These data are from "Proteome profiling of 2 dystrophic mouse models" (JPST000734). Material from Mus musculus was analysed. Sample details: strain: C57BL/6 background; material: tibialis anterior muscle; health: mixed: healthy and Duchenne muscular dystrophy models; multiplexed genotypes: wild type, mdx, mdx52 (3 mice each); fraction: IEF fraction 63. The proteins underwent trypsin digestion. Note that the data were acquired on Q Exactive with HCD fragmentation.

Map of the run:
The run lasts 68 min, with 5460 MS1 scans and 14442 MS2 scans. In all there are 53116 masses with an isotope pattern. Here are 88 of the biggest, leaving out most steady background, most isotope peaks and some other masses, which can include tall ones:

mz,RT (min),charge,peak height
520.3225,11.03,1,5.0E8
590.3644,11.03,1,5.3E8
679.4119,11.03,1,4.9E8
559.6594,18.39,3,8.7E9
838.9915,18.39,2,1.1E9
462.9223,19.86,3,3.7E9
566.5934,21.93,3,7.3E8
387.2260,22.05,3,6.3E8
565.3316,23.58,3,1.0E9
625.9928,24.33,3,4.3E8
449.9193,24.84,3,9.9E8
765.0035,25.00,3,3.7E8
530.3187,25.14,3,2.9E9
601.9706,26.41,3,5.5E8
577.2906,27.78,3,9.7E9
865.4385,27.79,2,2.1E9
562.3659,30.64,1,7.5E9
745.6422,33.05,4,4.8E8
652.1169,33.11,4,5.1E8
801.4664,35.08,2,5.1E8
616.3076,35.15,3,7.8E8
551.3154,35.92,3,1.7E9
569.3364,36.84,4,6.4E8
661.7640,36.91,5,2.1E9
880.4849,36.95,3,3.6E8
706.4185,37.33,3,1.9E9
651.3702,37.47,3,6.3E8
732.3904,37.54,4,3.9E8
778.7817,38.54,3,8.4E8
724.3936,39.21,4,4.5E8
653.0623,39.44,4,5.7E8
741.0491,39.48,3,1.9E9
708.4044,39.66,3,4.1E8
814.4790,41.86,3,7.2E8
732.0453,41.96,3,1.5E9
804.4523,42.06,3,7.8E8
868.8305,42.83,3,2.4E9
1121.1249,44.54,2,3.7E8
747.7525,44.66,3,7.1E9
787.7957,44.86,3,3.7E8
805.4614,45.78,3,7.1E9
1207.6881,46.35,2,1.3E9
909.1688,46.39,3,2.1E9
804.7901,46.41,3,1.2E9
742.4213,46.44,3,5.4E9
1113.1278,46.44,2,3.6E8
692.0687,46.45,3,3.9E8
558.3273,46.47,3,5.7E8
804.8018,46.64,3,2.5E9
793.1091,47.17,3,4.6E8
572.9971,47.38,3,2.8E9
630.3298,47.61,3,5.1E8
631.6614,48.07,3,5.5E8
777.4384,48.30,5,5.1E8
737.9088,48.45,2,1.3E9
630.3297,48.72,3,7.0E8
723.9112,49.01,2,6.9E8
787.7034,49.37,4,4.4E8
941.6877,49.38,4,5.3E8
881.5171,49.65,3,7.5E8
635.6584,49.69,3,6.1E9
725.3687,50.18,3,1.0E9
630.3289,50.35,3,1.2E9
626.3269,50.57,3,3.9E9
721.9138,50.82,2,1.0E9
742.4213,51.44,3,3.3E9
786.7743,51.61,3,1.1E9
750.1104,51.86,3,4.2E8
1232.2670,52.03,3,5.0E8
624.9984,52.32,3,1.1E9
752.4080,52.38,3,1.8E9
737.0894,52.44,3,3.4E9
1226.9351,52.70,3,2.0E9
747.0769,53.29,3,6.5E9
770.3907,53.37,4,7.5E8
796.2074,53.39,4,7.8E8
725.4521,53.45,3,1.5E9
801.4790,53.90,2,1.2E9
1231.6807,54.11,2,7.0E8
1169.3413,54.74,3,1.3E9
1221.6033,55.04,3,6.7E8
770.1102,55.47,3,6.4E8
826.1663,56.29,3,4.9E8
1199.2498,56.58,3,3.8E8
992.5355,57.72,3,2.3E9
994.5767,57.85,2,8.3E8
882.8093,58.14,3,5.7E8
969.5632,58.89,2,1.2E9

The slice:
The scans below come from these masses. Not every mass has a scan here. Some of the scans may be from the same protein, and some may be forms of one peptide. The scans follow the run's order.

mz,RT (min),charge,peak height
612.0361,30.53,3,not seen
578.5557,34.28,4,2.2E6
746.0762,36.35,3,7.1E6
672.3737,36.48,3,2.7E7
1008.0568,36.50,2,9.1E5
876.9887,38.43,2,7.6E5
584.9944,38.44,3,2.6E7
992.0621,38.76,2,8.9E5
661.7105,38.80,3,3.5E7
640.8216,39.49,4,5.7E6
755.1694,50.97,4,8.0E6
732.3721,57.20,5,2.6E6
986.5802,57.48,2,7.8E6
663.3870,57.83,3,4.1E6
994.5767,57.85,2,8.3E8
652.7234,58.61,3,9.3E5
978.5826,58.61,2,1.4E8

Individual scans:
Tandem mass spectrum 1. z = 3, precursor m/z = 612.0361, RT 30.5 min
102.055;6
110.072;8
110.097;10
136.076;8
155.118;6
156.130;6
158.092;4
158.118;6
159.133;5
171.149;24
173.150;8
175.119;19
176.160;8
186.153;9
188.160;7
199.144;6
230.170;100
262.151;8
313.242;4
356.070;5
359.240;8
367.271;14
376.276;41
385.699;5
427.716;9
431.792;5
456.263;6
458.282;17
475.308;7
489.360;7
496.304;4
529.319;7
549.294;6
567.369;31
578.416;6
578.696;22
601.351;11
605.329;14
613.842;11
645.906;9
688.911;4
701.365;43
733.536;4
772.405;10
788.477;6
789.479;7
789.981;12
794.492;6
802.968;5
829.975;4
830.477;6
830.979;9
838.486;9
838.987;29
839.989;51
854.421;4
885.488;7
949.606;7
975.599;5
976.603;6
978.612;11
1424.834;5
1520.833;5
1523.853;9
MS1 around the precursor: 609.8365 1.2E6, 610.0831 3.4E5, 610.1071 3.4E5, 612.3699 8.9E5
Peak assignments: y1 +K(+229.16) (376.276), y2 +K(+229.16) (733.536), y2(2+) (367.271), y3(2+) +E (431.792), y4 +S (949.606), y4(2+) (475.308), y6(2+) +AL (567.369), y9(2+) +AGD (688.911), b1 +(+229.16)-K(+100.02) (458.282), b2 +A (529.319), b4 +GD (701.365), b5 +A (772.405), b6 +L (885.488), E immonium (102.055), whole tag (230.170)
Ranking:
  (+229.16)-K(+100.02)AGDALSEK(+229.16)K(+229.16)	0.90
From: Nebulin (Neb, A0A571BF58)

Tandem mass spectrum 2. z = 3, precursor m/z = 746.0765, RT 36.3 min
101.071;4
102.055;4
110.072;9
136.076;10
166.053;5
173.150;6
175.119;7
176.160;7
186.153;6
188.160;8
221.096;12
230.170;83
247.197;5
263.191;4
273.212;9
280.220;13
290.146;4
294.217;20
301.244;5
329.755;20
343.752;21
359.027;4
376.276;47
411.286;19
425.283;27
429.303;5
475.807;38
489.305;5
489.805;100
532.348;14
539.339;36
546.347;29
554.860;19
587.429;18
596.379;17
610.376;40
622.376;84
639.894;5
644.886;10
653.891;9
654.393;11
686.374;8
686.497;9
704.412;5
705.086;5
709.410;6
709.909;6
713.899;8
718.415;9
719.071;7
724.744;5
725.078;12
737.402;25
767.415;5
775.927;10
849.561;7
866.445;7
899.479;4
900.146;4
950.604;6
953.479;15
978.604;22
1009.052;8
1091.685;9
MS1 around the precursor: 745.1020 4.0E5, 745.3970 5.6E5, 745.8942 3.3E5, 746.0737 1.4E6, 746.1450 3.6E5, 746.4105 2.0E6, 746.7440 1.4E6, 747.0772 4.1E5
Peak assignments: y1 +K(+229.16) (376.276), y2 +Y (539.339), y3 +M(+15.99) (686.374), b1 +(+229.16)-K(+229.16) (587.429), b1(2+) (294.217), b2 +V (686.497), b2(2+) (343.752), b3 +Y (849.561), b3(2+) (425.283), b4 +E (978.604), b4(2+) (489.805), b5 +L (1091.685), b5(2+) (546.347), b6(2+) +Q (610.376), b7(2+) +S (653.891), b8(2+) +E (718.415), b9(2+) +N(+0.98) (775.927), y3-CH4SO (622.376), y4-CH4SO (737.402), y5-CH4SO (866.445), y6-CH4SO (953.479), b7-H2O(2+) (644.886), b8-H2O(2+) (709.410), b9-NH3(2+) (767.415), a4 (950.604), prec-CH4SO(3+) (724.744), Q immonium (101.071), E immonium (102.055), Y immonium (136.076), whole tag (230.170), b7(2+) iso1 (654.393), b8-H2O(2+) iso1 (709.909), prec-CH4SO(3+) iso1 (725.078)
Ranking:
  (+229.16)-K(+229.16)VYELQSEN(+0.98)M(+15.99)YK(+229.16)	0.98
From: Nebulin (Neb, A0A571BF58)

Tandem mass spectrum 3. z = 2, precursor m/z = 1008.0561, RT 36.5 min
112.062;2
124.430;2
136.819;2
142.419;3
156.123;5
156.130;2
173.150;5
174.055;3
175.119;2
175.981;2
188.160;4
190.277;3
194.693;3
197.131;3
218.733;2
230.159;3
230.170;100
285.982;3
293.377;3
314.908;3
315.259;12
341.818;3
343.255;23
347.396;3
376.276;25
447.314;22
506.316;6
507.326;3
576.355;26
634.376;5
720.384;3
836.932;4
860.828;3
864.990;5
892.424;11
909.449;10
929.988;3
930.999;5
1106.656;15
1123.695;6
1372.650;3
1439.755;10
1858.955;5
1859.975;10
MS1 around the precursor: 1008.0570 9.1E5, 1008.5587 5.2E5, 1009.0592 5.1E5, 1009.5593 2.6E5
Peak assignments: y1 +K(+229.16) (376.276), y2 +A (447.314), y3 +E (576.355), y5 +W(+31.99)D (909.449), y9(2+) (836.932), b1 +(+229.16)-L (343.255), b2 +Y (506.316), b3 +Q (634.376), b5 +K(+229.16)D (1106.656), b7 +W(+31.99)D (1439.755), b7(2+) (720.384), y5-NH3 (892.424), a1 (315.259), whole tag (230.170)
Ranking:
  (+229.16)-LYQK(+229.16)DW(+31.99)DEAK(+229.16)	0.90
From: Nebulin (Neb, A0A571BF58)

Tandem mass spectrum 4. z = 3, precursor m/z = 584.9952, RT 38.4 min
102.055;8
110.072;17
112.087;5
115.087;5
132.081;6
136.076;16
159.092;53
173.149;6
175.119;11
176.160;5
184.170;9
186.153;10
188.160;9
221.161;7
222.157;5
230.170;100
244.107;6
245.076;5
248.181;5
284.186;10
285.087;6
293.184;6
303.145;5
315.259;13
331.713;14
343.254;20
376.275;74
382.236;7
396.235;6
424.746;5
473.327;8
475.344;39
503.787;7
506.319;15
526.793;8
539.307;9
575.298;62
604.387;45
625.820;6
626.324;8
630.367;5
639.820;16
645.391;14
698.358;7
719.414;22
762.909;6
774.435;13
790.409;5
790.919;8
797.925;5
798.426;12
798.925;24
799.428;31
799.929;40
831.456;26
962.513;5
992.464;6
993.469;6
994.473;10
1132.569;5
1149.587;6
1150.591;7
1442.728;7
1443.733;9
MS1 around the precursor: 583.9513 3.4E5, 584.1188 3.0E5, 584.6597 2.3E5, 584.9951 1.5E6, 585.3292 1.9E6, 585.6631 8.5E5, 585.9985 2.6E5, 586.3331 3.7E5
Peak assignments: y1 +K(+229.16) (376.275), y2 +V (475.344), y3 +E (604.387), y4 +D (719.414), y6 +GW (962.513), b1 +(+229.16)-L (343.254), b2 +Y (506.319), b3(2+) +R (331.713), b4(2+) +E (396.235), b5(2+) +G (424.746), b7 +WD (1149.587), b7(2+) (575.298), b8(2+) +E (639.820), b3-NH3 (645.391), b4-NH3 (774.435), b5-NH3 (831.456), b7-NH3 (1132.569), a1 (315.259), GW internal (244.107), DE internal (245.076), E immonium (102.055), R-NH3 immonium (112.087), Y immonium (136.076), W immonium (159.092), whole tag (230.170), b7 iso1 (1150.591)
Ranking:
  (+229.16)-LYREGWDEVK(+229.16)	0.99
From: Nebulin (Neb, A0A571BF58)

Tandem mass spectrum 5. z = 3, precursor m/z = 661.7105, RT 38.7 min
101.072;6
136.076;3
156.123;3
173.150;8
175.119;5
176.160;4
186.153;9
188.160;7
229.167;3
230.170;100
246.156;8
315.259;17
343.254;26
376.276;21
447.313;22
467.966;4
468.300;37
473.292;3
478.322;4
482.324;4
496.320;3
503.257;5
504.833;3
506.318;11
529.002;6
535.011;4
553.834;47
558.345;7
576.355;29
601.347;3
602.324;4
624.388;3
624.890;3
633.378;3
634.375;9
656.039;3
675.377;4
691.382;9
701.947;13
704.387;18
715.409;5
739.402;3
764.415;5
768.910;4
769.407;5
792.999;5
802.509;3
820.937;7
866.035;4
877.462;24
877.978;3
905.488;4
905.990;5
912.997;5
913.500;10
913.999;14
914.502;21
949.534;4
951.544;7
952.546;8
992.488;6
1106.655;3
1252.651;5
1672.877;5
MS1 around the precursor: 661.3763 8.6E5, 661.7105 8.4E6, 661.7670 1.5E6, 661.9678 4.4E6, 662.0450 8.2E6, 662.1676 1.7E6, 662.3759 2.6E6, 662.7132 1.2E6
Against scan 3, the neutral mass is about 31.99 Da lighter. Shared peaks include that scan's b1, b2, b3, b5, y1, y2 and y3. Moved by the same mass, divided by the ion's charge: that scan's b7(2+) to 704.387, y5 to 877.462, y9(2+) to 820.937.
Peak assignments: y1 +K(+229.16) (376.276), y2 +A (447.313), y3 +E (576.355), y4 +D (691.382), y5 +W (877.462), y6 +D (992.488), y7(2+) +K(+229.16) (675.377), y8(2+) +Q (739.402), y9(2+) +Y (820.937), b1 +(+229.16)-L (343.254), b2 +Y (506.318), b3 +Q (634.375), b4(2+) +K(+229.16) (496.320), b5 +D (1106.655), b5(2+) (553.834), b7(2+) +WD (704.387), b8(2+) +E (768.910), y3-H2O (558.345), a1 (315.259), a2 (478.322), prec-NH3(3+) (656.039), K(+229.16)D internal (473.292), QK(+229.16)D internal (601.347), YQK(+229.16)D internal (764.415), Q immonium (101.072), Y immonium (136.076), whole tag (230.170), b8(2+) iso1 (769.407)
Ranking:
  (+229.16)-LYQK(+229.16)DWDEAK(+229.16)	0.99
From: Nebulin (Neb, A0A571BF58)

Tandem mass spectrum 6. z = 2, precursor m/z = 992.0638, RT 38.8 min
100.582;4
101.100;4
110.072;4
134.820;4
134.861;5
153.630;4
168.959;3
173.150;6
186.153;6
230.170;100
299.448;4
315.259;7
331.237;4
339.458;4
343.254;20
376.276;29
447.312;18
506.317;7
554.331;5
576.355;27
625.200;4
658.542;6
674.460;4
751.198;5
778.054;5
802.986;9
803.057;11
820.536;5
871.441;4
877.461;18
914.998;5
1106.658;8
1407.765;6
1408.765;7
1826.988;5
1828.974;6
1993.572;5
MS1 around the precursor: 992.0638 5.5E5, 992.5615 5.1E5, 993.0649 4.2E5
The same neutral mass as scan 5, at another charge and at about the same time. Recurring here: that scan's b1, b2, b5, y1, y2, y3 and y5.
Peak assignments: y1 +K(+229.16) (376.276), y2 +A (447.312), y3 +E (576.355), y5 +WD (877.461), b1 +(+229.16)-L (343.254), b2 +Y (506.317), b5 +QK(+229.16)D (1106.658), b7 +WD (1407.765), a1 (315.259), whole tag (230.170), b7 iso1 (1408.765)
Ranking:
  (+229.16)-LYQK(+229.16)DWDEAK(+229.16)	0.99
From: Nebulin (Neb, A0A571BF58)

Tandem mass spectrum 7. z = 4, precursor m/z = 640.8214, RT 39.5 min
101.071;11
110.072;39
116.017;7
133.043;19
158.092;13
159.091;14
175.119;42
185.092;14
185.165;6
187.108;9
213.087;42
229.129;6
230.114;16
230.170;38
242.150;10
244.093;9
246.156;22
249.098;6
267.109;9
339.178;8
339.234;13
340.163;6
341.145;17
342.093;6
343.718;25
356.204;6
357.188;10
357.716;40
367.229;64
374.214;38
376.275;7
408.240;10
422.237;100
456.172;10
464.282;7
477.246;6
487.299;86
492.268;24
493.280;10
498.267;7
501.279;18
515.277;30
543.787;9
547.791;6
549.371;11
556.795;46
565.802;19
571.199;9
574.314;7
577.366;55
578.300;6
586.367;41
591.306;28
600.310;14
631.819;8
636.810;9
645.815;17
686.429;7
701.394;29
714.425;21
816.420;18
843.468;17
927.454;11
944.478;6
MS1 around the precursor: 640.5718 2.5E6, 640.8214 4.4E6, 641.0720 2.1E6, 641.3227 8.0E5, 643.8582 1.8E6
Peak assignments: y1 +R (175.119), y2 +A (246.156), y3 +Q (374.214), y4 +I (487.299), y5 +V (586.367), y6 +D (701.394), y7 +N(+0.98) (816.420), y8 +Q (944.478), b1 +(+229.16)-H (367.229), b2 +P (464.282), b3 +L (577.366), b4 +H (714.425), b4(2+) (357.716), b5 +E (843.468), b5(2+) (422.237), b6(2+) +W (515.277), b7(2+) +T (565.802), b8(2+) +C(+57.02) (645.815), y1-NH3 (158.092), y2-NH3 (229.129), y3-H2O (356.204), y3-NH3 (357.188), y8-NH3 (927.454), b7-H2O(2+) (556.795), b8-H2O(2+) (636.810), a1 (339.234), a3 (549.371), a4 (686.429), PD-CO internal (185.092), PD internal (213.087), IQ internal (242.150), DQ internal (244.093), HE-H2O internal (249.098), HE internal (267.109), PDQ internal (341.145), PDQN(+0.98) internal (456.172), PLHE internal (477.246), PDQN(+0.98)D internal (571.199), Q immonium (101.071), H immonium (110.072), C(cam) immonium (133.043), W immonium (159.091), whole tag (230.170)
Ranking:
  (+229.16)-HPLHEWTC(+57.02)LPDQN(+0.98)DVIQAR selected as M+1	0.90
From: Nebulin (Neb, A0A571BF58)

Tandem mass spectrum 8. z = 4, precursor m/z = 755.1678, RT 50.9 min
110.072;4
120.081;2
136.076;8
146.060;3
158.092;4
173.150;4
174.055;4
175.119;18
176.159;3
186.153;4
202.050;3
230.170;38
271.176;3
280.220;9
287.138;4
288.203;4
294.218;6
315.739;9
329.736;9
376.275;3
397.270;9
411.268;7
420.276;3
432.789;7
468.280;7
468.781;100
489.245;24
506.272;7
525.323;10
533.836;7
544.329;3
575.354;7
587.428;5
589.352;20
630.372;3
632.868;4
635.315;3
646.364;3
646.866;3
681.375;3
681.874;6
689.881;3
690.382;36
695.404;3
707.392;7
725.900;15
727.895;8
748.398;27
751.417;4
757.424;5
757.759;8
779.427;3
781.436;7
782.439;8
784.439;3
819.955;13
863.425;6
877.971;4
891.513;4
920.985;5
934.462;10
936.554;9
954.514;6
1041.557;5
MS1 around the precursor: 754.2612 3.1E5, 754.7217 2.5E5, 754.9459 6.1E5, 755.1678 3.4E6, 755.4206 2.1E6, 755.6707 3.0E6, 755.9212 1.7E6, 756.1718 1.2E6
Peak assignments: y1 +R (175.119), y2 +L (288.203), y3 +W(+31.99) (506.272), y4 +E (635.315), y5 +L (748.398), y6 +D (863.425), y7 +A (934.462), y8(2+) +K(+229.16) (646.364), y9(2+) +Y (727.895), y10(2+) +I (784.439), y11(2+) +A (819.955), y13(2+) +SD (920.985), y15(2+) +LQ (1041.557), b1 +(+229.16)-K(+229.16) (587.428), b1(2+) (294.218), b2(2+) +A (329.736), b3(2+) +Y (411.268), b4 +D (936.554), b4(2+) (468.781), b5(2+) +L (525.323), b6(2+) +Q (589.352), b7(2+) +S (632.868), b8(2+) +D (690.382), b9(2+) +A (725.900), b10(2+) +I (782.439), b12(3+) +YK(+229.16) (695.404), b14(3+) +AD (757.424), y1-NH3 (158.092), y2-NH3 (271.176), y3-NH3 (489.245), b8-H2O(2+) (681.375), b8-NH3(2+) (681.874), K(+229.16)AD internal (544.329), YK(+229.16)AD internal (707.392), Y immonium (136.076), whole tag (230.170), y8(2+) iso1 (646.866), b14(3+) iso1 (757.759)
Ranking:
  (+229.16)-K(+229.16)AYDLQSDAIYK(+229.16)ADLEW(+31.99)LR	0.90
From: Nebulin (Neb, A0A571BF58)

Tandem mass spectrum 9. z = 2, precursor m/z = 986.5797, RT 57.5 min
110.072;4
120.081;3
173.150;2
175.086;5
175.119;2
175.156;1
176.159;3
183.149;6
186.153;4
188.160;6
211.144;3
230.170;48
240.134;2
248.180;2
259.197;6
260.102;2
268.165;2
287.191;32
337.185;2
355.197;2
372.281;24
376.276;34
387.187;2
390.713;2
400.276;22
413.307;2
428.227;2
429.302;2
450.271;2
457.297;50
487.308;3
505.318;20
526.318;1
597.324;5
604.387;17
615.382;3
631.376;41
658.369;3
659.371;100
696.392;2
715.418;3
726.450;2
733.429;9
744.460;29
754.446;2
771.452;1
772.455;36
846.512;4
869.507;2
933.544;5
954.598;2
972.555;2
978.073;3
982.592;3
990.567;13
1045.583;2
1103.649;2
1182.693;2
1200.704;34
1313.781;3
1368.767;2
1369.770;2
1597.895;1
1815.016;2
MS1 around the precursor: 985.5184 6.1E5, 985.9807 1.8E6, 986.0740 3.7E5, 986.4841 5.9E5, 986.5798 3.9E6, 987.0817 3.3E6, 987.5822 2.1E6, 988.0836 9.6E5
Peak assignments: y1 +K(+229.16) (376.276), y2 +E (505.318), y3 +V (604.387), y4 +E (733.429), y5 +L (846.512), y6 +S (933.544), y7 +G (990.567), y8 +I (1103.649), y9 +P (1200.704), y10 +I (1313.781), b1 +(+229.16)-G (287.191), b2 +I (400.276), b3 +G (457.297), b4 +W(+15.99) (659.371), b5 +I (772.455), b6 +P (869.507), b7 +I (982.592), b11 (1368.767), y2-H2O (487.308), y4-H2O (715.418), y7-H2O (972.555), y9-H2O (1182.693), b5-H2O (754.446), a1 (259.197), a2 (372.281), a3 (429.302), a4 (631.376), a5 (744.460), a7 (954.598), prec-NH3(2+) (978.073), IP-CO internal (183.149), IP internal (211.144), GW(+15.99) internal (260.102), PIG internal (268.165), PIGS internal (355.197), GSLE internal (387.187), PIGSLE internal (597.324), whole tag (230.170), b11 iso1 (1369.770)
Ranking:
  (+229.16)-GIGW(+15.99)IPIGSLEVEK(+229.16)	0.90
From: Nebulin (Neb, A0A571BF58)

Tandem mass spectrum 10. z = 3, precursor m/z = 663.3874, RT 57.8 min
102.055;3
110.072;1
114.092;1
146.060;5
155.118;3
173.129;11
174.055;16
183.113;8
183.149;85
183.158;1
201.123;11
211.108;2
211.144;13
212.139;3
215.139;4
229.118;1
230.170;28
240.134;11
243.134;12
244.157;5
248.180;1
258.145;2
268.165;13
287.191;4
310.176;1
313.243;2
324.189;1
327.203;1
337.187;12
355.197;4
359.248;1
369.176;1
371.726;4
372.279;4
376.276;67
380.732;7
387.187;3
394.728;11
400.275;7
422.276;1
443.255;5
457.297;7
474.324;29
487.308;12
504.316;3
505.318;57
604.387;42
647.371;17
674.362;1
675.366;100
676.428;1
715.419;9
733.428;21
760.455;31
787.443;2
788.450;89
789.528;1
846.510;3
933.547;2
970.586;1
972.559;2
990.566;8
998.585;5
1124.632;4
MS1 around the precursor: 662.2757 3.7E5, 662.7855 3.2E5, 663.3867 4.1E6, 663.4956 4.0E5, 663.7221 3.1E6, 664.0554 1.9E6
Compared with scan 9, the neutral mass is about 16.00 Da heavier. Recurring here: that scan's b3, y1, y2, y3, y4, y5, y6 and y7. Shifted by that mass: scan 9's b4 to 675.366, b5 to 788.450, b7 to 998.585.
Peak assignments: y1 +K(+229.16) (376.276), y2 +E (505.318), y3 +V (604.387), y4 +E (733.428), y5 +L (846.510), y6 +S (933.547), y7 +G (990.566), b1 +(+229.16)-G (287.191), b2 +I (400.275), b3 +G (457.297), b4 +W(+31.99) (675.366), b5 +I (788.450), b7 +PI (998.585), y1-NH3 (359.248), y2-H2O (487.308), y2-H2O(2+) (244.157), y4-H2O (715.419), y7-H2O (972.559), b9-H2O (1124.632), a2 (372.279), a4 (647.371), a5 (760.455), a7 (970.586), SL-CO internal (173.129), SL-H2O internal (183.113), IP-CO internal (183.149), SL internal (201.123), EV-H2O internal (211.108), IP internal (211.144), LE-CO internal (215.139), EV internal (229.118), IGS-H2O internal (240.134), LE internal (243.134), IGS internal (258.145), PIG internal (268.165), PIGS internal (355.197), GSLE internal (387.187), E immonium (102.055), whole tag (230.170)
Ranking:
  (+229.16)-GIGW(+31.99)IPIGSLEVEK(+229.16)	0.90
From: Nebulin (Neb, A0A571BF58)

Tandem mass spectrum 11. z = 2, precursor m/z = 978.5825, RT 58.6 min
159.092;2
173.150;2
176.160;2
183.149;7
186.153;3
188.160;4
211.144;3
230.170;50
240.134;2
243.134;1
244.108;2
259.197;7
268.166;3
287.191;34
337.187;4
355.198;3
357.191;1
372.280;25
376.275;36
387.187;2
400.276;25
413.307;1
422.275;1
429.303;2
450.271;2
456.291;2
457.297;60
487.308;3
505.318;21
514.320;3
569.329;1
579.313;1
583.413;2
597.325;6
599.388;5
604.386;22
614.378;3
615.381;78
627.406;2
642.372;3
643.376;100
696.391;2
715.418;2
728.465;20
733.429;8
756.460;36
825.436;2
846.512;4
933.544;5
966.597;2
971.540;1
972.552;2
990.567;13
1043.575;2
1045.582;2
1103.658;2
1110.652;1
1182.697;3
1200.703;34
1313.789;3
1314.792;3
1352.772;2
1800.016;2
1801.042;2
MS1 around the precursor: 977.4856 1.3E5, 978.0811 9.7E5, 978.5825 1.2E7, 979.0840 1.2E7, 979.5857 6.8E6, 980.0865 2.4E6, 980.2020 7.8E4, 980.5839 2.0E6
Relative to scan 9, the neutral mass is about 15.99 Da lighter. Recurring here: scan 9's y3, y4, y5, y6, y7, y8, y9 and y10. Shifted by that mass: that scan's b4 to 643.376, b5 to 756.460, b7 to 966.597, b11 to 1352.772.
Peak assignments: y1 +K(+229.16) (376.275), y2 +E (505.318), y3 +V (604.386), y4 +E (733.429), y5 +L (846.512), y6 +S (933.544), y7 +G (990.567), y8 +I (1103.658), y9 +P (1200.703), y10 +I (1313.789), b1 +(+229.16)-G (287.191), b2 +I (400.276), b3 +G (457.297), b4 +W (643.376), b5 +I (756.460), b7 +PI (966.597), b9 +GS (1110.652), b11 +LE (1352.772), y2-H2O (487.308), y4-H2O (715.418), y7-H2O (972.552), y9-H2O (1182.697), a1 (259.197), a2 (372.280), a3 (429.303), a4 (615.381), a5 (728.465), IP-CO internal (183.149), IP internal (211.144), LE internal (243.134), GW internal (244.108), PIG internal (268.166), PIGS internal (355.198), IGW internal (357.191), GSLE internal (387.187), PIGSLE internal (597.325), W immonium (159.092), whole tag (230.170), y10 iso1 (1314.792)
Ranking:
  (+229.16)-GIGWIPIGSLEVEK(+229.16)	0.99
From: Nebulin (Neb, A0A571BF58)

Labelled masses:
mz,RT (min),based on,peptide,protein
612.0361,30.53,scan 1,(+229.16)-K(+100.02)AGDALSEK(+229.16)K(+229.16),Neb
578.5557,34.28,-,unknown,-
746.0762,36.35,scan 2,(+229.16)-K(+229.16)VYELQSEN(+0.98)M(+15.99)YK(+229.16),Neb
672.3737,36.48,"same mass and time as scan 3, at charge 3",(+229.16)-LYQK(+229.16)DW(+31.99)DEAK(+229.16),Neb
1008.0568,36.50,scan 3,(+229.16)-LYQK(+229.16)DW(+31.99)DEAK(+229.16),Neb
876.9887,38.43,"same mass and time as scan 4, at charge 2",(+229.16)-LYREGWDEVK(+229.16),Neb
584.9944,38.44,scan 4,(+229.16)-LYREGWDEVK(+229.16),Neb
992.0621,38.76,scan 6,(+229.16)-LYQK(+229.16)DWDEAK(+229.16),Neb
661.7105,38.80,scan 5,(+229.16)-LYQK(+229.16)DWDEAK(+229.16),Neb
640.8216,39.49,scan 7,(+229.16)-HPLHEWTC(+57.02)LPDQN(+0.98)DVIQAR selected as M+1,Neb
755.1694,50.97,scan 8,(+229.16)-K(+229.16)AYDLQSDAIYK(+229.16)ADLEW(+31.99)LR,Neb
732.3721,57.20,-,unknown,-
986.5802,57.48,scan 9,(+229.16)-GIGW(+15.99)IPIGSLEVEK(+229.16),Neb
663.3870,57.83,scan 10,(+229.16)-GIGW(+31.99)IPIGSLEVEK(+229.16),Neb
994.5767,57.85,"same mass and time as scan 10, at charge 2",(+229.16)-GIGW(+31.99)IPIGSLEVEK(+229.16),Neb
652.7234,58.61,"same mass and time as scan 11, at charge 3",(+229.16)-GIGWIPIGSLEVEK(+229.16),Neb
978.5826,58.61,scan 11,(+229.16)-GIGWIPIGSLEVEK(+229.16),Neb

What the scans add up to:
- Scans 1, 2, 3, 4, 5, 6, 7, 8, 9, 10 and 11: 7 peptides of Nebulin (Neb, A0A571BF58). These scans cover residues 1213-1222, 1441-1454, 2397-2408, 3593-3611, 4210-4219, 4584-4602 and 4696-4705 of its 7523 residues.